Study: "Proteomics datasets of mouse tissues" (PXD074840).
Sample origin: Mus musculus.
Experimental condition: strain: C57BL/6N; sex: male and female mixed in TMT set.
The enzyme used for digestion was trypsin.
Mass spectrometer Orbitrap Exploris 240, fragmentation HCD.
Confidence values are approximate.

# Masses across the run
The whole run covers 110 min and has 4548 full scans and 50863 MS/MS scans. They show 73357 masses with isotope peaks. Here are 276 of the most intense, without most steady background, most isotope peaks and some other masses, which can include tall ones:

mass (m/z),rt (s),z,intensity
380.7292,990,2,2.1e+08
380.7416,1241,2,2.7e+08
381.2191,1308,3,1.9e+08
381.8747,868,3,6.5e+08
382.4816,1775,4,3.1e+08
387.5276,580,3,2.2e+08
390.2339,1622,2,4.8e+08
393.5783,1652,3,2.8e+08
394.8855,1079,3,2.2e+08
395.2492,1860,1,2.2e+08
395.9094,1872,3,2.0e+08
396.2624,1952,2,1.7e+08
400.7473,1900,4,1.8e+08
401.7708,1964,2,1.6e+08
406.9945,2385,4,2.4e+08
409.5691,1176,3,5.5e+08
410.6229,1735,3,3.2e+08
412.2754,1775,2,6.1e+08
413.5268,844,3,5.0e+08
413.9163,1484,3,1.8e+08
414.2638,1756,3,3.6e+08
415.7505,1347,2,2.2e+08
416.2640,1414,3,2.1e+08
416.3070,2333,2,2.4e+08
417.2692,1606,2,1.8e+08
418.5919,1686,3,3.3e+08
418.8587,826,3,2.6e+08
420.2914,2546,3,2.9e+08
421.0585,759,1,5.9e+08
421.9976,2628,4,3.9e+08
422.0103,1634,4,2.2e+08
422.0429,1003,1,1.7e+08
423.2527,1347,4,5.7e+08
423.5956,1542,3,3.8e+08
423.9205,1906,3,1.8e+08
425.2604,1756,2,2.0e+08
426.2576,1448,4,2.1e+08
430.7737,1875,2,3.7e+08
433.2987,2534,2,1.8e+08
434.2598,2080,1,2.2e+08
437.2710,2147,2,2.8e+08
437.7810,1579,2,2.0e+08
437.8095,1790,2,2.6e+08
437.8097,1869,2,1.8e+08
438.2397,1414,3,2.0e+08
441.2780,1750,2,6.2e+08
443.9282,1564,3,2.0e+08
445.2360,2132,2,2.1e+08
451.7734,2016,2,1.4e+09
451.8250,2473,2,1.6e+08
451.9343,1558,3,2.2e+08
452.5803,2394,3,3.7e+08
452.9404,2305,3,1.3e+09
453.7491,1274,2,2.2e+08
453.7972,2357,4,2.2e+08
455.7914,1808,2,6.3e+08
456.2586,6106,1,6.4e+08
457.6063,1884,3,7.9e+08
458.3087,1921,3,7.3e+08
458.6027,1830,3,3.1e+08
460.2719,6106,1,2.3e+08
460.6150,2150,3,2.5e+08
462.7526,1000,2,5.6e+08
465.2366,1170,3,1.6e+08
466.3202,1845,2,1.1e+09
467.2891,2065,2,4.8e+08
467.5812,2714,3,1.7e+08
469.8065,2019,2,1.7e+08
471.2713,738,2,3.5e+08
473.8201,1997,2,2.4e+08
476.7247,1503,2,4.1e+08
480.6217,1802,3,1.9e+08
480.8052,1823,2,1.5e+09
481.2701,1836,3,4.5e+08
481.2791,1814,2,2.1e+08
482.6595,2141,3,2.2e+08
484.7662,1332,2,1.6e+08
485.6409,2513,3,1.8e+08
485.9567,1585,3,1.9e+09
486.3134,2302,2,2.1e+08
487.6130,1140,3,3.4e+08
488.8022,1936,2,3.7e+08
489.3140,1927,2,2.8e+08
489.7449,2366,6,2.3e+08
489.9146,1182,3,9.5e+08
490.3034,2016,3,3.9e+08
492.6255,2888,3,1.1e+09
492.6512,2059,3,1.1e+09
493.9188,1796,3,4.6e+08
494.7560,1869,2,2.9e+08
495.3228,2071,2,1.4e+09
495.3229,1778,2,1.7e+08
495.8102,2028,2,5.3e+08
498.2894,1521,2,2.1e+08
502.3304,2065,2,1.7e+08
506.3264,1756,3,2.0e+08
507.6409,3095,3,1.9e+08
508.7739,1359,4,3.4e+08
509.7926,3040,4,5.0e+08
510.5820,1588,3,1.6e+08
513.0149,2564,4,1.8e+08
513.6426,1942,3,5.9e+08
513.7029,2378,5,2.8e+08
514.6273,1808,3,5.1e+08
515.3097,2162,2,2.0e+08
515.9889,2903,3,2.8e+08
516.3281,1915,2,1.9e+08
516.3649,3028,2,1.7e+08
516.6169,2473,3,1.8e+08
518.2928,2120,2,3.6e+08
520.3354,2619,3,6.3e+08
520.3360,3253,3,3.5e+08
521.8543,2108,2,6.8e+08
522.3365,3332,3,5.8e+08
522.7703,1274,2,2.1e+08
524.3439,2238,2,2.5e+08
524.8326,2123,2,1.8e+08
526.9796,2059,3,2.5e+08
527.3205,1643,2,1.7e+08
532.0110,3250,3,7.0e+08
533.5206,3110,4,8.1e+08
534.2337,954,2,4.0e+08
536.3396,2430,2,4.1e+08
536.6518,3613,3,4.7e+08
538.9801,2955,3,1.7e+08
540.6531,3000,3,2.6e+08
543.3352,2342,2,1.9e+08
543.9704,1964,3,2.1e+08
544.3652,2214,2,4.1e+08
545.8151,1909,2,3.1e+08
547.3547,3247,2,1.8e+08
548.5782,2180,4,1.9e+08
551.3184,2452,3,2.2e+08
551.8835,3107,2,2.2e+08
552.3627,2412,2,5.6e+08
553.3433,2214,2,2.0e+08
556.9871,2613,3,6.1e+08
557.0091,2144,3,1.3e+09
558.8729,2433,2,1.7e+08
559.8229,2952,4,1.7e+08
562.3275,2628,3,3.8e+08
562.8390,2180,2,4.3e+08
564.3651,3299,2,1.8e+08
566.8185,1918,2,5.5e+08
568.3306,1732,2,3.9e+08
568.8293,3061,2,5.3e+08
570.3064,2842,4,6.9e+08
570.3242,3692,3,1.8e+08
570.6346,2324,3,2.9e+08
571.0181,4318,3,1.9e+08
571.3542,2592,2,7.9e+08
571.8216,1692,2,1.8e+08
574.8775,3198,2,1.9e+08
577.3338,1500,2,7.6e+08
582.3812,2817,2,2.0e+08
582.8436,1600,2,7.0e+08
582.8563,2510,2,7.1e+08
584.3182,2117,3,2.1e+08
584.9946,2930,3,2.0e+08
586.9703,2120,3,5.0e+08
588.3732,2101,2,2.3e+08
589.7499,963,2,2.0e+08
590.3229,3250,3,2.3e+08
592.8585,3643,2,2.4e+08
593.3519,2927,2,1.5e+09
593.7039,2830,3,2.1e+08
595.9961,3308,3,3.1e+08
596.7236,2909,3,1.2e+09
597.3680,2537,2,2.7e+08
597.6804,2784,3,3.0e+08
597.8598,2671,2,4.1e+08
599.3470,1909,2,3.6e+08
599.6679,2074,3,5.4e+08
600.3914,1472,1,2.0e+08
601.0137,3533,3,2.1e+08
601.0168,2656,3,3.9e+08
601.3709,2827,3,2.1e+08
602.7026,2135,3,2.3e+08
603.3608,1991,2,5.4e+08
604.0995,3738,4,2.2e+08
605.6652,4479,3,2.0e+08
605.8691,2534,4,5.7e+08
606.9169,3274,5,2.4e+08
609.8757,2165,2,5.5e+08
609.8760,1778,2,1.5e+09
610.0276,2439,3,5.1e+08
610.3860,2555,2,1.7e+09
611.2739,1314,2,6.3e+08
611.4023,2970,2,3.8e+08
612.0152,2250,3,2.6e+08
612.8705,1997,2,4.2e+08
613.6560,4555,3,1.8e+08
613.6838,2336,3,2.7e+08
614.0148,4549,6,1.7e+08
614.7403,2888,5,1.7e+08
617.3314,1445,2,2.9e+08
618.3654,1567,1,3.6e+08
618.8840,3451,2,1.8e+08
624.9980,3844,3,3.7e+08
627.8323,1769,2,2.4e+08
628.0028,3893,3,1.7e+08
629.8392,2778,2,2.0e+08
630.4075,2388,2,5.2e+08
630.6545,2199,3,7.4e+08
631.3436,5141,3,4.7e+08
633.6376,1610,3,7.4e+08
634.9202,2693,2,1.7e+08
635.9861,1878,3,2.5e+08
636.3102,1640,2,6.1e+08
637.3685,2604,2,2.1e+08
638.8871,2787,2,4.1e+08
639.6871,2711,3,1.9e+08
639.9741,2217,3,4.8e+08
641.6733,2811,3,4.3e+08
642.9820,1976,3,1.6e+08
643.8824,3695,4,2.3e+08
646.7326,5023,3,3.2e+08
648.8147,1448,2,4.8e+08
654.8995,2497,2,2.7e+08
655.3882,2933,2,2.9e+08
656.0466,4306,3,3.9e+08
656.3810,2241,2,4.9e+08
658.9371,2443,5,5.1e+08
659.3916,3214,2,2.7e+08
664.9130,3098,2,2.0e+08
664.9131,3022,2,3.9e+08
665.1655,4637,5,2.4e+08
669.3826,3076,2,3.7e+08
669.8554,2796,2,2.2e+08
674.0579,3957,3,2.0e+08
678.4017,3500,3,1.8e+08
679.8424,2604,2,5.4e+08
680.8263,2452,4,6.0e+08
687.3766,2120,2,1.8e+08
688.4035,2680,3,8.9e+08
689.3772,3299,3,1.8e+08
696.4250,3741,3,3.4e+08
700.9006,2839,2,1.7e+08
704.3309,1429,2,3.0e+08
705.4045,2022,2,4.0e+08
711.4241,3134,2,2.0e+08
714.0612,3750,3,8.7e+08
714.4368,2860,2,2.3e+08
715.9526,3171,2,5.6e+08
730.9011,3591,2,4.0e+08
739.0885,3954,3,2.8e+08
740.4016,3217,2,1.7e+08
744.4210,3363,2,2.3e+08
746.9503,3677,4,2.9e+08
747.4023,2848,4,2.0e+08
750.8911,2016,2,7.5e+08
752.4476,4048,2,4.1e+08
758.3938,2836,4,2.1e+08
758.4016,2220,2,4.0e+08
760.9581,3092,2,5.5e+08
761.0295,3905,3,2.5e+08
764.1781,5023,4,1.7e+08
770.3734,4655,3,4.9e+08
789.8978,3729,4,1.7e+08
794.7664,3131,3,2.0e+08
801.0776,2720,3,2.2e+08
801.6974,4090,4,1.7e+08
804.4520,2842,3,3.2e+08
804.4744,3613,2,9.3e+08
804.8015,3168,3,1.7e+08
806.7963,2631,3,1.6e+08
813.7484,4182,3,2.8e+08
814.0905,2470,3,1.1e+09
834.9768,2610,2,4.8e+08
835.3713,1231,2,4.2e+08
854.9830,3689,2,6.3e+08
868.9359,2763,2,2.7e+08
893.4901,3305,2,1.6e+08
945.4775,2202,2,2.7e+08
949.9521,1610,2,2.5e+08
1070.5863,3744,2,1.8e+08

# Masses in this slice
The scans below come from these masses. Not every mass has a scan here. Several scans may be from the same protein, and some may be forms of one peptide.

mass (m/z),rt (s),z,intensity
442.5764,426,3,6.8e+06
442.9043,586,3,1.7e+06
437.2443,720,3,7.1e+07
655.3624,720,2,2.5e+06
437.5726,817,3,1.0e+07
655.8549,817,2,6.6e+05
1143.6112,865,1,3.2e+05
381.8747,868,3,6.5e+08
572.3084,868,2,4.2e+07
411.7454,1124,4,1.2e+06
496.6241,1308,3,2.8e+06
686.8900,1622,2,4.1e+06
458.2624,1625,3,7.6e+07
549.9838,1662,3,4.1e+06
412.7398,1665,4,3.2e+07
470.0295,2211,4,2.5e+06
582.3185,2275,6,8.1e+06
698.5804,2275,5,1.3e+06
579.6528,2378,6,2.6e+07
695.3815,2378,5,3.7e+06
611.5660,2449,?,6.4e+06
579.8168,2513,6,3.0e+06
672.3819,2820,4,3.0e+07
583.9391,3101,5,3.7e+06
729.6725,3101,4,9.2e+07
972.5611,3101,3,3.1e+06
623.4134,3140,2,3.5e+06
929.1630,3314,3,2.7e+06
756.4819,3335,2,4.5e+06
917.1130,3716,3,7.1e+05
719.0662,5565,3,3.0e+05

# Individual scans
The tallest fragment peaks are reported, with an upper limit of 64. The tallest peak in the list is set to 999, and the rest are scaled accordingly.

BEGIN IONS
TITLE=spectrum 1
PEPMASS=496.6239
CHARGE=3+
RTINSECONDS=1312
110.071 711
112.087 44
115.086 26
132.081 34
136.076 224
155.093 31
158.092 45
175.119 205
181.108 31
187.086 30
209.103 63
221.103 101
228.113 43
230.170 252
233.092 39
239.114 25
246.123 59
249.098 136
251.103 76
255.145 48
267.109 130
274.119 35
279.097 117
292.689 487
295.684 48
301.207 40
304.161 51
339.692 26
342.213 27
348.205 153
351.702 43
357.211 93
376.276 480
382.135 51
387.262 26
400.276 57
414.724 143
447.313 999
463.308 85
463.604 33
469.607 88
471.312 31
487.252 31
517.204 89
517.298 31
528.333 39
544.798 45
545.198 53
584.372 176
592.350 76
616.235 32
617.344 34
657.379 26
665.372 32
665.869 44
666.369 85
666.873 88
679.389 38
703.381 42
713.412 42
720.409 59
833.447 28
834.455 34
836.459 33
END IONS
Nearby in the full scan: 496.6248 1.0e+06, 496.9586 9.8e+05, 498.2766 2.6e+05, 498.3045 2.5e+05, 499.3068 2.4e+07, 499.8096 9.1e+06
Suggested sequence: (+229.16)-AVPSK(+229.16)NEER
Match probability: 0.90
Protein: Isoform 2 of Aspartyl/asparaginyl beta-hydroxylase (Asph, Q8BSY0-2) (or a close relative)
Ion assignments: 112.087 = immonium R-NH3; 158.092 = y1-NH3; 175.119 = y1; 230.170 = whole tag; 301.207 = b1; 304.161 = y2; 400.276 = b2; 471.312 = b5^2; 528.333 = b6^2; 544.798 = y7^2; 657.379 = b8^2

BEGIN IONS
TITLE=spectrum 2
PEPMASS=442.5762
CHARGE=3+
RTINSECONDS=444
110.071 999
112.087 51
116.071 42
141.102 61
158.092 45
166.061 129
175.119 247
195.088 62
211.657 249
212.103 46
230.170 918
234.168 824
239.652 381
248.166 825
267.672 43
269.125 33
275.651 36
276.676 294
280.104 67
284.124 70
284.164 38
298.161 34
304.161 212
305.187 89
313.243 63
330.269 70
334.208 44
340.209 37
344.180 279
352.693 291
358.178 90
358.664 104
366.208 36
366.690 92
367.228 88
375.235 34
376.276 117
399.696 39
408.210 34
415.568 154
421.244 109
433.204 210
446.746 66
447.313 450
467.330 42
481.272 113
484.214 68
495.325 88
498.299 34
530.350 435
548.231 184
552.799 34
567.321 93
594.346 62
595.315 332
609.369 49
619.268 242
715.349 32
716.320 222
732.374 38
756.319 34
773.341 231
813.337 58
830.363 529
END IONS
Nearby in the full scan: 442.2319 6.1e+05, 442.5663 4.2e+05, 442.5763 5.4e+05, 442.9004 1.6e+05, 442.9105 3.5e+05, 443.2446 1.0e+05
Suggested sequence: (+229.16)-HNNHM(+15.99)AK(+229.16)
Match probability: 0.99
Protein: Creatine kinase M-type (Ckm, P07310) (or a close relative)
Ion assignments: 110.071 = immonium H; 230.170 = whole tag; 298.161 = b3^2; 334.208 = y4-CH4SO^2; 358.178 = b4-NH3^2; 366.208 = y4^2; 366.690 = b4^2; 367.228 = b1; 376.276 = y1; 421.244 = parent-CH4SO^3; 447.313 = y2; 481.272 = b2; 530.350 = y3-CH4SO; 567.321 = a3; 594.346 = y3; 595.315 = b3; 715.349 = b4-NH3; 732.374 = b4

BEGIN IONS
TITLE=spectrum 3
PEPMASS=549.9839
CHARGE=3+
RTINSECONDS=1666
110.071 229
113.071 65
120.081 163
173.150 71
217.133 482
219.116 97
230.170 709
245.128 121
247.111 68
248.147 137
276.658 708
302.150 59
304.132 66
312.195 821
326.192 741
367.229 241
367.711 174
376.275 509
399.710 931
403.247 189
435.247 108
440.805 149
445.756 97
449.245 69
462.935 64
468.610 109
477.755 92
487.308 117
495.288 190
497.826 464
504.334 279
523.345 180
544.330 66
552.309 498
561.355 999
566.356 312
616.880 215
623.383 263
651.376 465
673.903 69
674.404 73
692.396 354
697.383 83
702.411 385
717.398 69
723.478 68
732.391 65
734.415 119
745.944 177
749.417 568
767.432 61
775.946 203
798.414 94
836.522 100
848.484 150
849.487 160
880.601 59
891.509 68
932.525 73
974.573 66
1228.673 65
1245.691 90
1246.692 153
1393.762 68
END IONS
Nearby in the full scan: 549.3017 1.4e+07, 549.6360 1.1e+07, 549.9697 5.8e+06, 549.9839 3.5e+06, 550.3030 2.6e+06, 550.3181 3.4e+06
Suggested sequence: PFGNTHNK(+229.16)FK(+229.16)
Match probability: 0.99
Protein: Creatine kinase M-type (Ckm, P07310)
Ion assignments: 110.071 = immonium H; 120.081 = immonium F; 217.133 = a2; 230.170 = whole tag; 245.128 = b2; 302.150 = b3; 376.275 = y1; 440.805 = y3^2; 468.610 = y8^3; 497.826 = y4^2; 523.345 = y2; 566.356 = y5^2; 616.880 = y6^2; 673.903 = y7^2; 674.404 = y7^2 M+1; 702.411 = y8^2; 767.432 = y9-NH3^2; 775.946 = y9^2; 880.601 = y3

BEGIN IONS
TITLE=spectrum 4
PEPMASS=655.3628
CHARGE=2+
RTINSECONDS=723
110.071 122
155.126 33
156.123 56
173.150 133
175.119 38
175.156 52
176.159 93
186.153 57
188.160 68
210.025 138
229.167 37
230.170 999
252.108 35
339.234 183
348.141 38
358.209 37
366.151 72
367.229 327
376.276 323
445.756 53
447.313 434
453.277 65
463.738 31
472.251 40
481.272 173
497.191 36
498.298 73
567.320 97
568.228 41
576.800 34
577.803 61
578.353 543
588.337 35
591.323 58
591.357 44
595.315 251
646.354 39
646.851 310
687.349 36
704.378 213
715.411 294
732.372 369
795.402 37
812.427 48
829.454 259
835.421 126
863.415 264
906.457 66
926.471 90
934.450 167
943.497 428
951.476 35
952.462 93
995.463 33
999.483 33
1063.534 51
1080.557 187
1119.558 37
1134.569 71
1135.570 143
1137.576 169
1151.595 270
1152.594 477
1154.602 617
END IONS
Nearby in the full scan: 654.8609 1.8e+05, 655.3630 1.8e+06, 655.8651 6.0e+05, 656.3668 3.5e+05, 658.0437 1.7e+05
Compared with scan 2, this peptide measures about 16.00 Da lighter. The peaks in common include that scan's b1, b2, b3, b4, y1 and y2. Shifted by that mass, divided by the ion's charge: that scan's y3 to 578.353, y4^2 to 358.209.
Suggested sequence: (+229.16)-HNNHMAK(+229.16)
Match probability: 0.99
Protein: Creatine kinase M-type (Ckm, P07310) (or a close relative)
Ion assignments: 110.071 = immonium H; 230.170 = whole tag; 252.108 = int(NH); 339.234 = a1; 358.209 = y4^2; 366.151 = int(NNH); 367.229 = b1; 376.276 = y1; 447.313 = y2; 453.277 = a2; 463.738 = y6-NH3^2; 472.251 = y6^2; 481.272 = b2; 497.191 = int(NNHM); 567.320 = a3; 578.353 = y3; 595.315 = b3; 646.354 = parent-H2O^2; 646.851 = parent-NH3^2; 704.378 = a4; 715.411 = y4; 732.372 = b4; 812.427 = y5-NH3; 829.454 = y5; 835.421 = a5; 863.415 = b5; 906.457 = a6; 926.471 = y6-NH3; 934.450 = b6; 943.497 = y6

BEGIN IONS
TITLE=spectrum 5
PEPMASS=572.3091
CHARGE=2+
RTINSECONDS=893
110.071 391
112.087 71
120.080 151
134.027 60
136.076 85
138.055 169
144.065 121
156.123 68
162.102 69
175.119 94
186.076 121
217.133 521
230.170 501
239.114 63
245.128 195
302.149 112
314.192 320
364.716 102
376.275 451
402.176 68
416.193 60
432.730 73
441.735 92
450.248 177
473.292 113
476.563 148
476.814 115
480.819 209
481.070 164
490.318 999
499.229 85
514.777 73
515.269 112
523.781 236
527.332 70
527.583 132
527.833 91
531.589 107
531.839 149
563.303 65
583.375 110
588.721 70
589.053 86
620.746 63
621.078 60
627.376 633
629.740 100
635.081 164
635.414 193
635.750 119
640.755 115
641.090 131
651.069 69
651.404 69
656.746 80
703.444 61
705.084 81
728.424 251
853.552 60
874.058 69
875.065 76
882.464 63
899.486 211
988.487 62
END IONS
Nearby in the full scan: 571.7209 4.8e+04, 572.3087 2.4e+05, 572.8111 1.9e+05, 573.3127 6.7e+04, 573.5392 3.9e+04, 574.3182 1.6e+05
Relative to scan 3, this peptide measures about 504.33 Da lighter. Shared peaks include scan 3's b2, b3 and y1. Moved by the same mass, divided by the ion's charge: scan 3's y6^2 to 364.716 (y4^2 here), y8^2 to 450.248 (y6^2 here), y9^2 to 523.781 (y7^2 here).
Suggested sequence: PFGNTHNK(+229.16)
Match probability: 0.99
Protein: Creatine kinase M-type (Ckm, P07310)
Ion assignments: 110.071 = immonium H; 120.080 = immonium F; 217.133 = a2; 230.170 = whole tag; 239.114 = int(TH); 245.128 = b2; 302.149 = b3; 364.716 = y4^2; 376.275 = y1; 416.193 = b4; 441.735 = y6-NH3^2; 450.248 = y6^2; 473.292 = y2-NH3; 490.318 = y2; 499.229 = b5-H2O; 514.777 = y7-H2O^2; 515.269 = y7-NH3^2; 523.781 = y7^2; 563.303 = parent-H2O^2; 627.376 = y3; 728.424 = y4; 882.464 = y6-NH3; 899.486 = y6

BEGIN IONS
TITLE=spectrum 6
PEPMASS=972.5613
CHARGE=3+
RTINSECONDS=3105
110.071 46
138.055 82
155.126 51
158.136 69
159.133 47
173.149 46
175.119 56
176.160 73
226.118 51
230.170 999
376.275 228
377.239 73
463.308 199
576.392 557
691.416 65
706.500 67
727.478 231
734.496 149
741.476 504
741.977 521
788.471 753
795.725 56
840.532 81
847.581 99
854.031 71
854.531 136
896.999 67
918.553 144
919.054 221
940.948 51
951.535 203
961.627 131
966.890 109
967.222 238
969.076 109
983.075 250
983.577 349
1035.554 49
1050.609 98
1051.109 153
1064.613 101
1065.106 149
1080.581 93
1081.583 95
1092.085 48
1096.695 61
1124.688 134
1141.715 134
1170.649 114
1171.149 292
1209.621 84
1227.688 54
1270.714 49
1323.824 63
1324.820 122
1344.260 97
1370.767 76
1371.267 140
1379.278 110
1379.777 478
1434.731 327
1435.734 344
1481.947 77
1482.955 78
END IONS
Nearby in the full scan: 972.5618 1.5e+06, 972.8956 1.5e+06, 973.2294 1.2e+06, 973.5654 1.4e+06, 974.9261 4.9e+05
Suggested sequence: (+229.16)-FK(+229.16)LNYK(+229.16)PQEEYPDLSK(+229.16)
Match probability: 0.99
Protein: Creatine kinase M-type (Ckm, P07310)
Ion assignments: 226.118 = int(PQ); 230.170 = whole tag; 376.275 = y1; 377.239 = b1; 463.308 = y2; 576.392 = y3; 691.416 = y4; 706.500 = a2; 734.496 = b2; 741.476 = b6^2; 741.977 = b6^2 M+1; 788.471 = y5; 847.581 = b3; 854.031 = b8^2; 854.531 = b8^2 M+1; 918.553 = b9^2; 919.054 = b9^2 M+1; 951.535 = y6; 961.627 = b4; 966.890 = parent-NH3^3; 967.222 = parent-NH3^3 M+1; 983.075 = b10^2; 983.577 = b10^2 M+1; 1064.613 = b11^2; 1065.106 = b11^2 M+1; 1080.581 = y7; 1081.583 = y7 M+1; 1096.695 = a5; 1124.688 = b5; 1170.649 = b13^2; 1171.149 = b13^2 M+1; 1209.621 = y8; 1270.714 = b15^2; 1434.731 = y10; 1435.734 = y10 M+1; 1481.947 = b6; 1482.955 = b6 M+1

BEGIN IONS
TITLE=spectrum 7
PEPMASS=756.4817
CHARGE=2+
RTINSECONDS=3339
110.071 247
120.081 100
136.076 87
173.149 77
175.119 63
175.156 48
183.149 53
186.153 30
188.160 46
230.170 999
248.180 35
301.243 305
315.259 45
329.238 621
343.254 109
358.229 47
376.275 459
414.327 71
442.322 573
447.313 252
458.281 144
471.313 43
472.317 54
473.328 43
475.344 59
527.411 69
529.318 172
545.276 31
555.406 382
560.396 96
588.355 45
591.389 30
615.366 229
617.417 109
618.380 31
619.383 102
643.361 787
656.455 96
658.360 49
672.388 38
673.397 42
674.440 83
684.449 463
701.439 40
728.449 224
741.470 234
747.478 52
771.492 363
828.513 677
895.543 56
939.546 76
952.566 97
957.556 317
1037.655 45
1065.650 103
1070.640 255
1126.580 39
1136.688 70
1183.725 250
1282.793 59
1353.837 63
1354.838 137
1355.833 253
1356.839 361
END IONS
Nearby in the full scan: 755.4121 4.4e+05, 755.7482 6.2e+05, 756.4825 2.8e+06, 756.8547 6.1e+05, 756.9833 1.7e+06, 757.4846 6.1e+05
Suggested sequence: (+229.16)-VLLEGPGGLAK(+229.16)
Match probability: 0.99
Protein: Isoform 2 of Aspartyl/asparaginyl beta-hydroxylase (Asph, Q8BSY0-2) (or a close relative)
Ion assignments: 230.170 = whole tag; 301.243 = a1; 329.238 = b1; 376.275 = y1; 414.327 = a2; 442.322 = b2; 447.313 = y2; 527.411 = a3; 555.406 = b3; 560.396 = y3; 617.417 = y4; 656.455 = a4; 674.440 = y5; 684.449 = b4; 741.470 = b5; 747.478 = parent-H2O^2; 771.492 = y6; 828.513 = y7; 895.543 = b7; 939.546 = y8-H2O; 952.566 = b8; 957.556 = y8; 1037.655 = a9; 1065.650 = b9; 1070.640 = y9; 1136.688 = b10; 1183.725 = y10

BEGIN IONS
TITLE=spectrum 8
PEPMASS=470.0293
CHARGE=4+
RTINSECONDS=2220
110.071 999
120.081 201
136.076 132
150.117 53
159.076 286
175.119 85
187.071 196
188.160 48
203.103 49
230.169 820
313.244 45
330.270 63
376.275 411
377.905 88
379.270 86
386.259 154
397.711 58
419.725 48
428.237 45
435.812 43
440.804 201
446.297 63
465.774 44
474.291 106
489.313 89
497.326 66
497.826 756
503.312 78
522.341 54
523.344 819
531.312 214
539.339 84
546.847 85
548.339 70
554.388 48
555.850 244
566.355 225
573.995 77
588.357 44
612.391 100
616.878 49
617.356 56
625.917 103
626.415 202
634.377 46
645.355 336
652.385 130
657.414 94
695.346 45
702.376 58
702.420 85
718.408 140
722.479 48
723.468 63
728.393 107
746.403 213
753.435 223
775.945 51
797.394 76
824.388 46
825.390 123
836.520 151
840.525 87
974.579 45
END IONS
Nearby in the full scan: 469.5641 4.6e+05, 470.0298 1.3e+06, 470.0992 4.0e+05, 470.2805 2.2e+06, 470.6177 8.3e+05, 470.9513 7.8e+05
Relative to scan 3, this peptide measures about 229.16 Da heavier. The peaks in common include that scan's y1, y2, y3^2, y4^2, y5^2, y6^2 and y9^2. Shifted by that mass: that scan's b2 to 474.291, b3 to 531.312.
Suggested sequence: (+229.16)-PFGNTHNK(+229.16)FK(+229.16)
Match probability: 0.99
Protein: Creatine kinase M-type (Ckm, P07310)
Ion assignments: 110.071 = immonium H; 120.081 = immonium F; 230.169 = whole tag; 376.275 = y1; 377.905 = y5^3; 440.804 = y3^2; 446.297 = a2; 465.774 = parent-NH3^4; 474.291 = b2; 489.313 = y4-NH3^2; 497.826 = y4^2; 503.312 = a3; 523.344 = y2; 531.312 = b3; 566.355 = y5^2; 616.878 = y6^2; 617.356 = a4; 645.355 = b4; 718.408 = a5; 728.393 = b5-H2O; 746.403 = b5; 775.945 = y9^2

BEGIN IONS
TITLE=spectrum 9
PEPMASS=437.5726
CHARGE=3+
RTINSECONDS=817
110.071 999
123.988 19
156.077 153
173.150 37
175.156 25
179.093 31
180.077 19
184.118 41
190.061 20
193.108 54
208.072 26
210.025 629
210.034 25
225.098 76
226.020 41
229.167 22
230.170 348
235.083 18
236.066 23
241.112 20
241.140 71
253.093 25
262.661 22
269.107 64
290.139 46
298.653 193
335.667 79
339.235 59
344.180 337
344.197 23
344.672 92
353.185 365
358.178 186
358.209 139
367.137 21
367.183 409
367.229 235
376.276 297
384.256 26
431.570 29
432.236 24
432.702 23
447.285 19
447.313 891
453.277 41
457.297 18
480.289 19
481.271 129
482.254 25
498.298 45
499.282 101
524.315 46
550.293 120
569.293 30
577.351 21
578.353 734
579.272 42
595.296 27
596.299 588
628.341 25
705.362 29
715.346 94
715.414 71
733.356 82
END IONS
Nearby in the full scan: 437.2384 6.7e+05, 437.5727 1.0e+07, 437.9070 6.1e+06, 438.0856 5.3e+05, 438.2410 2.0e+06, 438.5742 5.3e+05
Relative to scan 4, this peptide measures about 0.98 Da heavier. The peaks in common include scan 4's b1, b2, y1, y2, y3, y4 and y4^2. Moved by the same mass: scan 4's b3 to 596.299, b4 to 733.356.
Suggested sequence: (+229.16)-HNN(+0.98)HMAK(+229.16)
Match probability: 0.95
Protein: Creatine kinase M-type (Ckm, P07310) (or a close relative)
Ion assignments: 110.071 = immonium H; 184.118 = b1^2; 225.098 = int(N(+0.98)H-CO); 230.170 = whole tag; 241.112 = int(HM-CO); 241.140 = b2^2; 253.093 = int(N(+0.98)H); 269.107 = int(HM); 290.139 = b3-NH3^2; 298.653 = b3^2; 339.235 = a1; 358.178 = b4-H2O^2; 358.209 = y4^2; 367.137 = int(NN(+0.98)H); 367.183 = b4^2; 367.229 = b1; 376.276 = y1; 431.570 = parent-H2O^3; 432.702 = b5^2; 447.313 = y2; 453.277 = a2; 481.271 = b2; 578.353 = y3; 579.272 = b3-NH3; 596.299 = b3; 705.362 = a4; 715.346 = b4-H2O; 715.414 = y4; 733.356 = b4

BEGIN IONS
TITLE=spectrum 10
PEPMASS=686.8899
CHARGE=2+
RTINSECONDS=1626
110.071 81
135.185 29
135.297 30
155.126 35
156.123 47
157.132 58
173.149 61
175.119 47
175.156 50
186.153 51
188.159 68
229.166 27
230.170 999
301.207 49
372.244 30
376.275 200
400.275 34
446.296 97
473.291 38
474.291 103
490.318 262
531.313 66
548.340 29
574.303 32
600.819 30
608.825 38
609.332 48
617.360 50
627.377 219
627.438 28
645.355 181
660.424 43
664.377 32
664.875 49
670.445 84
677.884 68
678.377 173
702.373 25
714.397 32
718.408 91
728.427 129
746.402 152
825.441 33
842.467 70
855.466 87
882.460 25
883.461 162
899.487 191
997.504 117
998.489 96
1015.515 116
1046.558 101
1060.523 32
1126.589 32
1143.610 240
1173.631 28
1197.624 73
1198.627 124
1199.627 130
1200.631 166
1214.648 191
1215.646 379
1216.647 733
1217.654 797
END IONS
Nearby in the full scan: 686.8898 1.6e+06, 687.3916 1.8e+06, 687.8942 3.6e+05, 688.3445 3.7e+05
Relative to scan 5, the neutral mass is about 229.16 Da heavier. Shared peaks include scan 5's y1, y2, y3, y4 and y6. Moved by the same mass: scan 5's b2 to 474.291, b3 to 531.313, b4 to 645.355.
Suggested sequence: (+229.16)-PFGNTHNK(+229.16)
Match probability: 0.99
Protein: Creatine kinase M-type (Ckm, P07310)
Ion assignments: 110.071 = immonium H; 230.170 = whole tag; 376.275 = y1; 446.296 = a2; 473.291 = y2-NH3; 474.291 = b2; 490.318 = y2; 531.313 = b3; 617.360 = a4; 627.377 = y3; 645.355 = b4; 677.884 = parent-H2O^2; 678.377 = parent-NH3^2; 718.408 = a5; 728.427 = y4; 746.402 = b5; 825.441 = y5-NH3; 842.467 = y5; 855.466 = a6; 882.460 = y6-NH3; 883.461 = b6; 899.487 = y6; 997.504 = b7; 1046.558 = y7

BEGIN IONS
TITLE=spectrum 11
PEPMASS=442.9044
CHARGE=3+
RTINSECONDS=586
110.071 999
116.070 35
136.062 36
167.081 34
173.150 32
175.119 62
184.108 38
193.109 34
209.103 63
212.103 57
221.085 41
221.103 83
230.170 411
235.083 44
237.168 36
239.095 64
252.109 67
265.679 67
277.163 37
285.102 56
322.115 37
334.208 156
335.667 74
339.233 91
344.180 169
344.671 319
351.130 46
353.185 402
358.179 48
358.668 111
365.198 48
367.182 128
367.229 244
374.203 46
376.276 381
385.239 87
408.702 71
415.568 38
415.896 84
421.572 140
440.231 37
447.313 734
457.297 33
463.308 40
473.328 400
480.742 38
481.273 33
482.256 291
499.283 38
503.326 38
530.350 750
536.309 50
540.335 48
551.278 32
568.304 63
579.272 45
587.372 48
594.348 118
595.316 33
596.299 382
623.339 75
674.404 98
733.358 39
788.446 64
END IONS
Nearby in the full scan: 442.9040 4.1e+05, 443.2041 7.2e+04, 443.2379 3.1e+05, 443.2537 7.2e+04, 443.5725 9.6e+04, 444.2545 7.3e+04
Against scan 2, the neutral mass is about 0.98 Da heavier. Shared peaks include that scan's b1, y1, y2 and y3. Shifted by that mass, divided by the ion's charge: that scan's b2 to 482.256, b3 to 596.299, b4 to 733.358, b4^2 to 367.182.
Suggested sequence: (+229.16)-HN(+0.98)NHM(+15.99)AK(+229.16)
Match probability: 0.85
Close rivals: (+229.16)-HNN(+0.98)HM(+15.99)AK(+229.16) 0.10
The peaks do not settle the modification site.
Protein: Creatine kinase M-type (Ckm, P07310) (or a close relative)
Ion assignments (top candidate): 110.071 = immonium H; 230.170 = whole tag; 252.109 = int(NH); 285.102 = int(HM(+15.99)); 339.233 = a1; 358.179 = b4-H2O^2; 358.668 = b4-NH3^2; 367.182 = b4^2; 367.229 = b1; 376.276 = y1; 421.572 = parent-CH4SO^3; 447.313 = y2; 480.742 = y6^2; 482.256 = b2; 530.350 = y3-CH4SO; 568.304 = a3; 579.272 = b3-NH3; 594.348 = y3; 596.299 = b3; 733.358 = b4

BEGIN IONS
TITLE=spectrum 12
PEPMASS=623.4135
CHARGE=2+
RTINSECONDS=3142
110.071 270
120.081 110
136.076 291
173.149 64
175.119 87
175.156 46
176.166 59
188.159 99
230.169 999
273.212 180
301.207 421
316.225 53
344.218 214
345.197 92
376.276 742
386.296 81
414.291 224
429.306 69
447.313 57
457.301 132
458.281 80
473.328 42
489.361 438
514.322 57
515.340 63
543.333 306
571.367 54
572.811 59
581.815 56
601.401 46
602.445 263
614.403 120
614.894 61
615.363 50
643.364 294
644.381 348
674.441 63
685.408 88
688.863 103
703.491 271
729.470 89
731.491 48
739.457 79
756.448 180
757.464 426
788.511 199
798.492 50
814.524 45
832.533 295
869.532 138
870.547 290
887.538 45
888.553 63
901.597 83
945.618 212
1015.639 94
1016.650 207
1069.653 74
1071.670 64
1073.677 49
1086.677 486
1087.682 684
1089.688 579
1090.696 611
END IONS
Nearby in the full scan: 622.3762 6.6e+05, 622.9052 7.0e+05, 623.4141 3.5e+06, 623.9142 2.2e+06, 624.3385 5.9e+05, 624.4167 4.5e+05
Suggested sequence: (+229.16)-AIETLIK(+229.16)
Match probability: 0.90
Close rivals: (+229.16)-ALETLIK(+229.16) 0.05
These differ only by I and L, which have the same mass.
Protein: Protein S100-A14 (S100a14, Q9D2Q8) (or a close relative)
Ion assignments (top candidate): 230.169 = whole tag; 273.212 = a1; 301.207 = b1; 376.276 = y1; 386.296 = a2; 414.291 = b2; 489.361 = y2; 515.340 = a3; 543.333 = b3; 602.445 = y3; 614.403 = parent-H2O^2; 614.894 = parent-NH3^2; 644.381 = b4; 703.491 = y4; 729.470 = a5; 739.457 = b5-H2O; 757.464 = b5; 814.524 = y5-H2O; 832.533 = y5; 870.547 = b6; 945.618 = y6

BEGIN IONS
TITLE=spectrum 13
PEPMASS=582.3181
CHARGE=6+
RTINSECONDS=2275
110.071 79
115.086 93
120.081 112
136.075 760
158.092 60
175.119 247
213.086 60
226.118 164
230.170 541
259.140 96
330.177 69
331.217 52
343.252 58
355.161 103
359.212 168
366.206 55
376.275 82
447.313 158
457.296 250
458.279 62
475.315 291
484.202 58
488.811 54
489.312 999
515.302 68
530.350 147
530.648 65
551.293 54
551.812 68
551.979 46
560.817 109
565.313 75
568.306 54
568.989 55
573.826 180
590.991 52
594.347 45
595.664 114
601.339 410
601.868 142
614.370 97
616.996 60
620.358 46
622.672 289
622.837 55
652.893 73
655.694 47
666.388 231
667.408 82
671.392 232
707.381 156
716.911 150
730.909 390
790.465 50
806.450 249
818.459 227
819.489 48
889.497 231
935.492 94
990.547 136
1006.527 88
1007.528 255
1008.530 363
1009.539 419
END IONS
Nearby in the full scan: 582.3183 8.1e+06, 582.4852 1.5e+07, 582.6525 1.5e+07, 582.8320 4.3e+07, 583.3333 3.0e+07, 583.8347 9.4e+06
Relative to scan 2, this peptide measures about 2163.16 Da heavier. The peaks in common include that scan's y1, y2, y3 and y4^2.
Suggested sequence: (+229.16)-LNYK(+229.16)PQEEYPDLSK(+229.16)HNNHM(+15.99)AK(+229.16)
Match probability: 0.99
Protein: Creatine kinase M-type (Ckm, P07310)
Ion assignments: 110.071 = immonium H; 136.075 = immonium Y; 213.086 = int(PD); 226.118 = int(PQ); 230.170 = whole tag; 343.252 = b1; 355.161 = int(PQE); 366.206 = y4^2; 376.275 = y1; 447.313 = y2; 457.296 = b2; 484.202 = int(PQEE); 489.312 = b4^2; 530.350 = y3-CH4SO; 551.979 = y10^3; 594.347 = y3; 601.868 = b6^2; 620.358 = b3; 622.672 = y12^3; 666.388 = b7^2; 667.408 = y4-CH4SO; 730.909 = b8^2; 818.459 = y10-H2O^2; 1006.527 = y13-NH3^2; 1009.539 = b13-H2O^2
Probably co-isolated: (+229.16)-EVGVGFATR, 2+, precursor 582.83. Ions: 175.119 = y1; 458.279 = b2; 515.302 = b3; 551.293 = y5; 614.370 = b4; 671.392 = b5; 707.381 = y7; 806.450 = y8; 889.497 = b7; 990.547 = b8

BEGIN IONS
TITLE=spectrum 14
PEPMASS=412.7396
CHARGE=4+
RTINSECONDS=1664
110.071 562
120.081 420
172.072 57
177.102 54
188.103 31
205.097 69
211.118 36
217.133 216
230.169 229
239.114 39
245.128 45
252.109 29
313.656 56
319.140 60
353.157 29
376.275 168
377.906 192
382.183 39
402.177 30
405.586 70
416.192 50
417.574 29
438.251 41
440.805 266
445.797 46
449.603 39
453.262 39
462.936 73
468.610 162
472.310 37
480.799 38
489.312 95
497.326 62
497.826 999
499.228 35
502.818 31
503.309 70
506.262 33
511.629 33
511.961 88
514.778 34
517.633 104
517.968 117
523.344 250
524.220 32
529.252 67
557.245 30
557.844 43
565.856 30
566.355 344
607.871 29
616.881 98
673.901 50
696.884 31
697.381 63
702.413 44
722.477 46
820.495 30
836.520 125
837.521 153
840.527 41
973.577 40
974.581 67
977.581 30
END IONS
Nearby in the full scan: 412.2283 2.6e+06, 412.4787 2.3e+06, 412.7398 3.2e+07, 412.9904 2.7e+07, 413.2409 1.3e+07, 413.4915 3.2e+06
Same neutral mass as scan 3, in a different charge state and at about the same time. The peaks in common include scan 3's y2, y3^2, y4^2, y5^2, y6^2, y7^2, y8^2 and y8^3.
Suggested sequence: PFGNTHNK(+229.16)FK(+229.16)
Match probability: 0.99
Protein: Creatine kinase M-type (Ckm, P07310)
Ion assignments: 110.071 = immonium H; 120.081 = immonium F; 172.072 = int(GN); 177.102 = int(FG-CO); 205.097 = int(FG); 211.118 = int(TH-CO); 217.133 = a2; 230.169 = whole tag; 239.114 = int(TH); 245.128 = b2; 252.109 = int(HN); 319.140 = b6-NH3^2; 353.157 = int(NTH); 376.275 = y1; 377.906 = y5^3; 416.192 = b4; 440.805 = y3^2; 449.603 = y7^3; 468.610 = y8^3; 472.310 = int(NK(+229.16)); 489.312 = y4-NH3^2; 497.826 = y4^2; 499.228 = b5-H2O; 517.633 = y9^3; 517.968 = y9^3 M+1; 523.344 = y2; 557.844 = y5-NH3^2; 566.355 = y5^2; 607.871 = y6-H2O^2; 616.881 = y6^2; 673.901 = y7^2; 702.413 = y8^2

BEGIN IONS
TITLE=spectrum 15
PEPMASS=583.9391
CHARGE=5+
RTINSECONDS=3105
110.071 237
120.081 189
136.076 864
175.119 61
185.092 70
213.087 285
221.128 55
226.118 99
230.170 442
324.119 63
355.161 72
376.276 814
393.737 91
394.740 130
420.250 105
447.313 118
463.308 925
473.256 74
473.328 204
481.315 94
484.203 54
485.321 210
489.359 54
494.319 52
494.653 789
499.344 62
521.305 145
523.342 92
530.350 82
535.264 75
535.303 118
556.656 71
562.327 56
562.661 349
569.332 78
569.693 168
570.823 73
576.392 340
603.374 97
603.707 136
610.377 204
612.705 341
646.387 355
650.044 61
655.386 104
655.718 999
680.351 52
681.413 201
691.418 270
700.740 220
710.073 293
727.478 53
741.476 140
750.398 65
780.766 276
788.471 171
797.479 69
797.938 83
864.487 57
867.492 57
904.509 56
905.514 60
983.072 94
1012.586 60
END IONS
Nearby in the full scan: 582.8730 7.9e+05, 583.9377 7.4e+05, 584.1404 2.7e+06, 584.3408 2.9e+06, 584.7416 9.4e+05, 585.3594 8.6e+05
The same neutral mass as scan 6, in a different charge state and at about the same time. Shared peaks include scan 6's b6^2, b10^2, y1, y2, y3, y4 and y5.
Suggested sequence: (+229.16)-FK(+229.16)LNYK(+229.16)PQEEYPDLSK(+229.16)
Match probability: 0.99
Protein: Creatine kinase M-type (Ckm, P07310)
Ion assignments: 120.081 = immonium F; 136.076 = immonium Y; 185.092 = int(PD-CO); 213.087 = int(PD); 226.118 = int(PQ); 230.170 = whole tag; 355.161 = int(PQE); 376.276 = y1; 394.740 = y5^2; 463.308 = y2; 481.315 = b4^2; 484.203 = int(PQEE); 494.653 = b6^3; 569.693 = b8^3; 576.392 = y3; 612.705 = b9^3; 655.718 = b10^3; 691.418 = y4; 710.073 = b11^3; 741.476 = b6^2; 780.766 = b13^3; 788.471 = y5; 983.072 = b10^2

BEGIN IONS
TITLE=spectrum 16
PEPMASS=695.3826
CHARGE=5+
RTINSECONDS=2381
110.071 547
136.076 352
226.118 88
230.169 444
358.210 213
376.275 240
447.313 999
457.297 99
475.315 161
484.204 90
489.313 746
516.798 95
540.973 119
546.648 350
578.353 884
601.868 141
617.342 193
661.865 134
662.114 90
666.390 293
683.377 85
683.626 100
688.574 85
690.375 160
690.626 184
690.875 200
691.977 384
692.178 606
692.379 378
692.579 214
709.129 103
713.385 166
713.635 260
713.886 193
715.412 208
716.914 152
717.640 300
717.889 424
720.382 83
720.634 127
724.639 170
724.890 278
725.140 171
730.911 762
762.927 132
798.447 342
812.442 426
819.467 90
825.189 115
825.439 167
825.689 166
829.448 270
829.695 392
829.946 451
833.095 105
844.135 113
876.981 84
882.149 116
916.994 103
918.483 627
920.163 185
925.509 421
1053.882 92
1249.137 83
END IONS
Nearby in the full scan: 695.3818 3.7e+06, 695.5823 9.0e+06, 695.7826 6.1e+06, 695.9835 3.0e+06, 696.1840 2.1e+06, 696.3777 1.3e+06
Against scan 13, this peptide measures about 15.99 Da lighter. The peaks in common include scan 13's b2, b4^2, b6^2, b7^2, b8^2, y1 and y2. Shifted by that mass, divided by the ion's charge: scan 13's y3 to 578.353, y4^2 to 358.210, y10^3 to 546.648, y12^3 to 617.342.
Suggested sequence: (+229.16)-LNYK(+229.16)PQEEYPDLSK(+229.16)HNNHMAK(+229.16)
Match probability: 0.99
Protein: Creatine kinase M-type (Ckm, P07310)
Ion assignments: 110.071 = immonium H; 136.076 = immonium Y; 226.118 = int(PQ); 230.169 = whole tag; 358.210 = y4^2; 376.275 = y1; 447.313 = y2; 457.297 = b2; 484.204 = int(PQEE); 489.313 = b4^2; 546.648 = y10^3; 578.353 = y3; 601.868 = b6^2; 617.342 = y12^3; 666.390 = b7^2; 691.977 = parent-NH3^5; 692.178 = parent-NH3^5 M+1; 692.379 = parent-NH3^5 M+2; 692.579 = parent-NH3^5 M+3; 715.412 = y4; 730.911 = b8^2; 762.927 = y9^2; 798.447 = b14^3; 812.442 = b9^2; 819.467 = y10^2; 829.448 = y5; 844.135 = b15^3; 876.981 = y11^2; 882.149 = b16^3; 916.994 = y12-NH3^2; 918.483 = b11^2; 920.163 = b17^3; 925.509 = y12^2

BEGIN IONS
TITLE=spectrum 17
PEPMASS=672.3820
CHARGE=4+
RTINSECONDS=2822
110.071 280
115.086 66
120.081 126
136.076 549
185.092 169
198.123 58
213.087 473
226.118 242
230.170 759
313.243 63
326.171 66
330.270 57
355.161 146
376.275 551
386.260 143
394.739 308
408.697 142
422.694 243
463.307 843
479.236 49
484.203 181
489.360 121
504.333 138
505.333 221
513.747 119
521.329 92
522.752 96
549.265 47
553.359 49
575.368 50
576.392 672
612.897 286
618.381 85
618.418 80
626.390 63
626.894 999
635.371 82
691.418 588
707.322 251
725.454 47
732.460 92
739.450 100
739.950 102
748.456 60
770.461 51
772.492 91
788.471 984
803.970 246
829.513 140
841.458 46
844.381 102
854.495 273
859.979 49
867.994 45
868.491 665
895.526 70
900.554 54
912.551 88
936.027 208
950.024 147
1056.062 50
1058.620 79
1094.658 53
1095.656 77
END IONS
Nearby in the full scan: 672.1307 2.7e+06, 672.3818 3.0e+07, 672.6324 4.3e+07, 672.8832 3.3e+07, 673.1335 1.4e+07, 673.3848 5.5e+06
Compared with scan 15, the neutral mass is about 229.16 Da lighter. The peaks in common include scan 15's y1, y2, y3, y4, y5 and y5^2. Shifted by that mass, divided by the ion's charge: scan 15's b6^2 to 626.894, b10^2 to 868.491.
Suggested sequence: FK(+229.16)LNYK(+229.16)PQEEYPDLSK(+229.16)
Match probability: 0.99
Protein: Creatine kinase M-type (Ckm, P07310)
Ion assignments: 120.081 = immonium F; 136.076 = immonium Y; 185.092 = int(PD-CO); 198.123 = int(PQ-CO); 213.087 = int(PD); 226.118 = int(PQ); 230.170 = whole tag; 326.171 = int(PDL); 355.161 = int(PQE); 376.275 = y1; 394.739 = y5^2; 463.307 = y2; 484.203 = int(PQEE); 505.333 = b2; 521.329 = int(YK(+229.16)); 576.392 = y3; 618.381 = b6-NH3^2; 618.418 = b3; 626.894 = b6^2; 635.371 = int(NYK(+229.16)); 691.418 = y4; 732.460 = b4; 739.450 = b8^2; 739.950 = b8^2 M+1; 748.456 = int(K(+229.16)LNY); 770.461 = y5-H2O; 788.471 = y5; 803.970 = b9^2; 859.979 = b10-NH3^2; 868.491 = b10^2; 895.526 = b5; 950.024 = b11^2; 1056.062 = b13^2

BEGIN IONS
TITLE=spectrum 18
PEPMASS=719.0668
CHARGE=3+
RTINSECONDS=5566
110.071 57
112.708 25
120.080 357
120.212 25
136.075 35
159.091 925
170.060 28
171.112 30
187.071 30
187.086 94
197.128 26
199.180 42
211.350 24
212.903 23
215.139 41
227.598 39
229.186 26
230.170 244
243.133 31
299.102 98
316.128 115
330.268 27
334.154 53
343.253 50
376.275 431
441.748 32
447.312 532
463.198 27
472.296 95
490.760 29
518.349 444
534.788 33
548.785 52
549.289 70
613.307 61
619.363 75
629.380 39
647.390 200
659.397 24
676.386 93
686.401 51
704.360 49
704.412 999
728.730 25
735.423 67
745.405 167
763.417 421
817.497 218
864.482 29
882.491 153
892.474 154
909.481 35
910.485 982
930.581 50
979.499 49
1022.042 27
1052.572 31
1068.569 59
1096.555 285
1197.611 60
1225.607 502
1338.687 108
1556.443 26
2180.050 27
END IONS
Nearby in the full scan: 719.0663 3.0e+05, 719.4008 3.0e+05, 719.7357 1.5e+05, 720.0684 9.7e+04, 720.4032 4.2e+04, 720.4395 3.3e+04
Suggested sequence: (+229.16)-LEFGSFWELIGEAAK(+229.16)
Match probability: 0.99
Protein: Protein S100-A14 (S100a14, Q9D2Q8)
Ion assignments: 120.080 = immonium F; 159.091 = immonium W; 171.112 = int(IG); 187.071 = int(GE); 215.139 = int(EL-CO); 230.170 = whole tag; 243.133 = int(EL); 316.128 = int(WE); 334.154 = int(FW); 343.253 = b1; 376.275 = y1; 447.312 = y2; 463.198 = int(FWE); 472.296 = b2; 518.349 = y3; 619.363 = b3; 629.380 = y4-H2O; 647.390 = y4; 676.386 = b4; 686.401 = y5-H2O; 704.412 = y5; 735.423 = a5; 745.405 = b5-H2O; 763.417 = b5; 817.497 = y6; 882.491 = a6; 892.474 = b6-H2O; 910.485 = b6; 930.581 = y7; 1068.569 = a7; 1096.555 = b7; 1197.611 = a8; 1225.607 = b8; 1338.687 = b9

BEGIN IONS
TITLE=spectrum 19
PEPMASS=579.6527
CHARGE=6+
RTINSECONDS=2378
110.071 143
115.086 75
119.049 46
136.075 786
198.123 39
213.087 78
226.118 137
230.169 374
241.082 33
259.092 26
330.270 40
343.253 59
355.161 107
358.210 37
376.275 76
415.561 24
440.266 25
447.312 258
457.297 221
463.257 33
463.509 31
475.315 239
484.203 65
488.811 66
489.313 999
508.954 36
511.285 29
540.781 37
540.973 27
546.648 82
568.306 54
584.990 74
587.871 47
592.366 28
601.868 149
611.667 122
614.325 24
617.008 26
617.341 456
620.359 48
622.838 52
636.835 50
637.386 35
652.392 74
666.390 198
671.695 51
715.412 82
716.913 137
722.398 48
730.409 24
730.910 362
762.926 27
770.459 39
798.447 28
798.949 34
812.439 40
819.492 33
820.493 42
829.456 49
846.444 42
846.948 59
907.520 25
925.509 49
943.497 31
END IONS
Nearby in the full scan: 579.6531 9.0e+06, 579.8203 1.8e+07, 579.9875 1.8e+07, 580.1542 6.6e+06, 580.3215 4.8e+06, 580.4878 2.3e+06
The same neutral mass as scan 16, in a different charge state and at about the same time. The peaks in common include that scan's y2, y4, y4^2, y5, y9^2, y10^3, y12^2 and y12^3.
Suggested sequence: (+229.16)-LNYK(+229.16)PQEEYPDLSK(+229.16)HNNHMAK(+229.16)
Match probability: 0.99
Protein: Creatine kinase M-type (Ckm, P07310)
Ion assignments: 110.071 = immonium H; 136.075 = immonium Y; 198.123 = int(PQ-CO); 213.087 = int(PD); 226.118 = int(PQ); 230.169 = whole tag; 241.082 = int(EE-H2O); 259.092 = int(EE); 343.253 = b1; 355.161 = int(PQE); 358.210 = y4^2; 376.275 = y1; 440.266 = b2-NH3; 447.312 = y2; 457.297 = b2; 484.203 = int(PQEE); 489.313 = b4^2; 508.954 = y9^3; 540.781 = y7^2; 546.648 = y10^3; 584.990 = y11^3; 592.366 = a3; 601.868 = b6^2; 617.341 = y12^3; 620.359 = b3; 666.390 = b7^2; 671.695 = y13^3; 715.412 = y4; 722.398 = b8-NH3^2; 730.910 = b8^2; 762.926 = y9^2; 770.459 = int(PDLSK(+229.16)); 798.447 = b14^3; 812.439 = b9^2; 829.456 = y5; 907.520 = int(PDLSK(+229.16)H); 925.509 = y12^2; 943.497 = y6

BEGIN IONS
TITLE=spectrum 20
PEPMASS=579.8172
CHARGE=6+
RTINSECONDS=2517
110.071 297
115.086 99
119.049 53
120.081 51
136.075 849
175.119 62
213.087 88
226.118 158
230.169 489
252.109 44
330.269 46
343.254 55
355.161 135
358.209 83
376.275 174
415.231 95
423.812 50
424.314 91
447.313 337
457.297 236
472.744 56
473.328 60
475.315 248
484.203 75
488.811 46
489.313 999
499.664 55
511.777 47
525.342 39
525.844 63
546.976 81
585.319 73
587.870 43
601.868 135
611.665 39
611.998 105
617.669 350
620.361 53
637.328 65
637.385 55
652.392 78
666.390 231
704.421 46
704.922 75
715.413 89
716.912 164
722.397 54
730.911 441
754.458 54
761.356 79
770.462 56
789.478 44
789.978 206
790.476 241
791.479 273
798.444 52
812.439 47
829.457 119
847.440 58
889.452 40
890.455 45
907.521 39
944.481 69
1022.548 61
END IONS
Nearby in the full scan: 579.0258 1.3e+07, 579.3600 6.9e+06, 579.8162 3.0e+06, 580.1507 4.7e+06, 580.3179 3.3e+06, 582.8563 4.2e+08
Compared with scan 16, this peptide measures about 0.98 Da heavier. The peaks in common include that scan's b8^2, b9^2, b14^3, y1, y2, y4, y4^2 and y5. Shifted by that mass, divided by the ion's charge: scan 16's y10^3 to 546.976, y12^3 to 617.669.
Suggested sequence: (+229.16)-LNYK(+229.16)PQEEYPDLSK(+229.16)HN(+0.98)NHMAK(+229.16)
Match probability: 0.95
Protein: Creatine kinase M-type (Ckm, P07310)
Ion assignments: 110.071 = immonium H; 136.075 = immonium Y; 213.087 = int(PD); 226.118 = int(PQ); 230.169 = whole tag; 252.109 = int(NH); 343.254 = b1; 355.161 = int(PQE); 358.209 = y4^2; 376.275 = y1; 415.231 = y5^2; 447.313 = y2; 457.297 = b2; 472.744 = y6^2; 484.203 = int(PQEE); 489.313 = b4^2; 546.976 = y10^3; 585.319 = y11^3; 601.868 = b6^2; 617.669 = y12^3; 620.361 = b3; 666.390 = b7^2; 715.413 = y4; 722.397 = b8-NH3^2; 730.911 = b8^2; 770.462 = int(PDLSK(+229.16)); 798.444 = b14^3; 812.439 = b9^2; 829.457 = y5; 907.521 = int(PDLSK(+229.16)H); 944.481 = y6

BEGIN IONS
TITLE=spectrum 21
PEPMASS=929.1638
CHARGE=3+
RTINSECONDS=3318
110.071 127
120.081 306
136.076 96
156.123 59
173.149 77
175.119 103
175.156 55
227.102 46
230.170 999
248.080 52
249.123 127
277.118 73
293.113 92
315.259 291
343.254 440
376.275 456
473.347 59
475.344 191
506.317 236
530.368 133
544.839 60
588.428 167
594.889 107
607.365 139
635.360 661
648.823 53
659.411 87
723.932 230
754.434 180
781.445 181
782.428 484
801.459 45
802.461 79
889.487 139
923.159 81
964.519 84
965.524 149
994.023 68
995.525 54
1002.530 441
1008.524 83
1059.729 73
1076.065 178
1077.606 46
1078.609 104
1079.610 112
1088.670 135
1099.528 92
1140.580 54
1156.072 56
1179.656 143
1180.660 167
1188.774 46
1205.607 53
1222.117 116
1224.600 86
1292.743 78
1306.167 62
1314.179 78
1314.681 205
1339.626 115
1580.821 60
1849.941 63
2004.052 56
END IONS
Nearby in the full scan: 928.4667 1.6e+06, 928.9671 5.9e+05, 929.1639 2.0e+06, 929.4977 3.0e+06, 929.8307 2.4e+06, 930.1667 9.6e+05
Suggested sequence: (+229.16)-IYEFPETDDEEENK(+229.16)LVK(+229.16)
Match probability: 0.99
Protein: Septin-7 (Septin7, O55131)
Ion assignments: 120.081 = immonium F; 136.076 = immonium Y; 227.102 = int(PE); 230.170 = whole tag; 249.123 = int(EF-CO); 277.118 = int(EF); 293.113 = int(YE); 315.259 = a1; 343.254 = b1; 376.275 = y1; 473.347 = y4^2; 475.344 = y2; 506.317 = b2; 530.368 = y5^2; 588.428 = y3; 594.889 = y6^2; 607.365 = a3; 635.360 = b3; 659.411 = y7^2; 723.932 = y8^2; 754.434 = a4; 781.445 = y9^2; 782.428 = b4; 889.487 = y11^2; 923.159 = parent-H2O^3; 994.023 = y13-NH3^2; 1002.530 = y13^2; 1008.524 = b6; 1059.729 = y5; 1076.065 = y14^2; 1099.528 = b14^2; 1140.580 = y15^2; 1156.072 = b15^2; 1188.774 = y6; 1205.607 = b16^2; 1222.117 = y16^2; 1224.600 = b8; 1339.626 = b9; 2004.052 = y13

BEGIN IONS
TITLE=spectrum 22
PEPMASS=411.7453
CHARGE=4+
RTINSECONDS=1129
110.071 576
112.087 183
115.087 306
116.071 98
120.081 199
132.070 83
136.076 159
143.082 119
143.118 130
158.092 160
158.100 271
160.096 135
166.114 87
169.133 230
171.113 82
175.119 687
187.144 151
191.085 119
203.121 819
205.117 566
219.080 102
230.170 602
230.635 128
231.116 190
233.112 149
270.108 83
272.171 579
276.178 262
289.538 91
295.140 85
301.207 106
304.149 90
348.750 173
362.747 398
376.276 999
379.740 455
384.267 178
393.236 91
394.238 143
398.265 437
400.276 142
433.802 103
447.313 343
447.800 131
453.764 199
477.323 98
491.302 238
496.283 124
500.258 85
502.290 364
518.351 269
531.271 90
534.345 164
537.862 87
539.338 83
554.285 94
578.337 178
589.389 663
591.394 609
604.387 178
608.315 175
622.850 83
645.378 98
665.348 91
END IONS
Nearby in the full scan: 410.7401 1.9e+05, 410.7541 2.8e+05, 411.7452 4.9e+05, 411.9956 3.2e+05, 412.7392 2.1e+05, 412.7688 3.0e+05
Relative to scan 1, this peptide measures about 156.10 Da heavier. Shared peaks include that scan's b1, b2 and y1. Shifted by that mass, divided by the ion's charge: scan 1's y7^2 to 622.850 (y8^2 here).
Suggested sequence: (+229.16)-AVPSK(+229.16)NEERR
Match probability: 0.90
Protein: Isoform 2 of Aspartyl/asparaginyl beta-hydroxylase (Asph, Q8BSY0-2) (or a close relative)
Ion assignments: 112.087 = immonium R-NH3; 158.092 = y1-NH3; 166.114 = y2^2; 175.119 = y1; 230.170 = whole tag; 230.635 = y3^2; 301.207 = b1; 400.276 = b2; 622.850 = y8^2

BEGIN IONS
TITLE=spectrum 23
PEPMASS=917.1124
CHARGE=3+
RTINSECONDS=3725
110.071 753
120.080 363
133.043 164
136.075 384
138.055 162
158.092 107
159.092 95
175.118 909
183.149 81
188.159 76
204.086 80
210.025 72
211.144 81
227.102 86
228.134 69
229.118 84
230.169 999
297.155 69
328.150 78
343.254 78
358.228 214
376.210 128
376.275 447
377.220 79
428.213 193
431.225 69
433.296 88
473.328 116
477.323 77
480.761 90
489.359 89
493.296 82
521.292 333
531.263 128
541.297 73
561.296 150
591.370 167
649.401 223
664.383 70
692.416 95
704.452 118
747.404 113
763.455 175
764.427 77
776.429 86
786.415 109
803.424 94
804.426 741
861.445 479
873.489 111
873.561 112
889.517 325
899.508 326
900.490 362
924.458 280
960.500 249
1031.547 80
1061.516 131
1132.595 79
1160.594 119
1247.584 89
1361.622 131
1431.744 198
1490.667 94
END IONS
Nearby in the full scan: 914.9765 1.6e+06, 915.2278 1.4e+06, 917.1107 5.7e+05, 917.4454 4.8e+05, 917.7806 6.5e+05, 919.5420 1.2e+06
Suggested sequence: (+229.16)-QYPWGVAEVENGEHC(+57.02)DFTILR
Match probability: 0.99
Protein: Septin-7 (Septin7, O55131)
Ion assignments: 110.071 = immonium H; 120.080 = immonium F; 133.043 = immonium C(cam); 136.075 = immonium Y; 158.092 = y1-NH3; 159.092 = immonium W; 175.118 = y1; 228.134 = int(GVA); 229.118 = int(EV); 230.169 = whole tag; 358.228 = b1; 493.296 = a2; 521.292 = b2; 531.263 = y8^2; 649.401 = y5; 747.404 = y6-NH3; 764.427 = y6; 776.429 = a4; 786.415 = b4-H2O; 804.426 = b4; 861.445 = b5; 924.458 = y7; 1031.547 = b7; 1061.516 = y8; 1132.595 = a8; 1160.594 = b8; 1247.584 = y10; 1361.622 = y11; 1490.667 = y12

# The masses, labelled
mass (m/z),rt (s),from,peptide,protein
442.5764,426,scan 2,(+229.16)-HNNHM(+15.99)AK(+229.16),Ckm (or a close relative)
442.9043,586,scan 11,(+229.16)-HN(+0.98)NHM(+15.99)AK(+229.16) (site uncertain),Ckm (or a close relative)
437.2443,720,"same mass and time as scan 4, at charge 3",(+229.16)-HNNHMAK(+229.16),Ckm (or a close relative)
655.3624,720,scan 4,(+229.16)-HNNHMAK(+229.16),Ckm (or a close relative)
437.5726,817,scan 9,(+229.16)-HNN(+0.98)HMAK(+229.16),Ckm (or a close relative)
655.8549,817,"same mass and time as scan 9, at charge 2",(+229.16)-HNN(+0.98)HMAK(+229.16),Ckm (or a close relative)
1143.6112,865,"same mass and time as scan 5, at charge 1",PFGNTHNK(+229.16),Ckm
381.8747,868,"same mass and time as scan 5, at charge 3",PFGNTHNK(+229.16),Ckm
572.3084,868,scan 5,PFGNTHNK(+229.16),Ckm
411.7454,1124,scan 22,(+229.16)-AVPSK(+229.16)NEERR,Asph (or a close relative)
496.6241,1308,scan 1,(+229.16)-AVPSK(+229.16)NEER,Asph (or a close relative)
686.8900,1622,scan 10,(+229.16)-PFGNTHNK(+229.16),Ckm
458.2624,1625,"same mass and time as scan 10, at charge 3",(+229.16)-PFGNTHNK(+229.16),Ckm
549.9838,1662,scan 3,PFGNTHNK(+229.16)FK(+229.16),Ckm
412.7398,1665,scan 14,PFGNTHNK(+229.16)FK(+229.16),Ckm
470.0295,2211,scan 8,(+229.16)-PFGNTHNK(+229.16)FK(+229.16),Ckm
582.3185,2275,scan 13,(+229.16)-LNYK(+229.16)PQEEYPDLSK(+229.16)HNNHM(+15.99)AK(+229.16),Ckm
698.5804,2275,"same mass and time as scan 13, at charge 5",(+229.16)-LNYK(+229.16)PQEEYPDLSK(+229.16)HNNHM(+15.99)AK(+229.16),Ckm
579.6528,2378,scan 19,(+229.16)-LNYK(+229.16)PQEEYPDLSK(+229.16)HNNHMAK(+229.16),Ckm
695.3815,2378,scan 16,(+229.16)-LNYK(+229.16)PQEEYPDLSK(+229.16)HNNHMAK(+229.16),Ckm
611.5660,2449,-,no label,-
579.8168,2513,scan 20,(+229.16)-LNYK(+229.16)PQEEYPDLSK(+229.16)HN(+0.98)NHMAK(+229.16),Ckm
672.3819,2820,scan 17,FK(+229.16)LNYK(+229.16)PQEEYPDLSK(+229.16),Ckm
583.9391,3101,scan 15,(+229.16)-FK(+229.16)LNYK(+229.16)PQEEYPDLSK(+229.16),Ckm
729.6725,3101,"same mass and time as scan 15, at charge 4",(+229.16)-FK(+229.16)LNYK(+229.16)PQEEYPDLSK(+229.16),Ckm
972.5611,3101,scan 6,(+229.16)-FK(+229.16)LNYK(+229.16)PQEEYPDLSK(+229.16),Ckm
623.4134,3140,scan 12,(+229.16)-AIETLIK(+229.16),S100a14 (or a close relative)
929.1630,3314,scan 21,(+229.16)-IYEFPETDDEEENK(+229.16)LVK(+229.16),Septin7
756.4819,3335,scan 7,(+229.16)-VLLEGPGGLAK(+229.16),Asph (or a close relative)
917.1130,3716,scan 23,(+229.16)-QYPWGVAEVENGEHC(+57.02)DFTILR,Septin7
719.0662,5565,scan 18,(+229.16)-LEFGSFWELIGEAAK(+229.16),S100a14

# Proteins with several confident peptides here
- Scans 1, 7 and 22: 3 peptides of Isoform 2 of Aspartyl/asparaginyl beta-hydroxylase (Asph, Q8BSY0-2). These scans cover residues 76-86 and 108-117 of its 207 residues. Each could also come from a close relative.
- Scans 2, 3, 4, 5, 6, 8, 9, 10, 11, 13, 14, 15, 16, 17, 19 and 20: 5 peptides of Creatine kinase M-type (Ckm, P07310). These scans cover residues 2-32 of its 381 residues. 1 of the peptides could also come from a close relative.
- Scans 12 and 18: 2 peptides of Protein S100-A14 (S100a14, Q9D2Q8). These scans cover residues 21-27 and 79-93 of its 104 residues. 1 of the peptides could also come from a close relative.
- Scans 21 and 23: 2 peptides of Septin-7 (Septin7, O55131). These scans cover residues 221-237 and 265-285 of its 436 residues.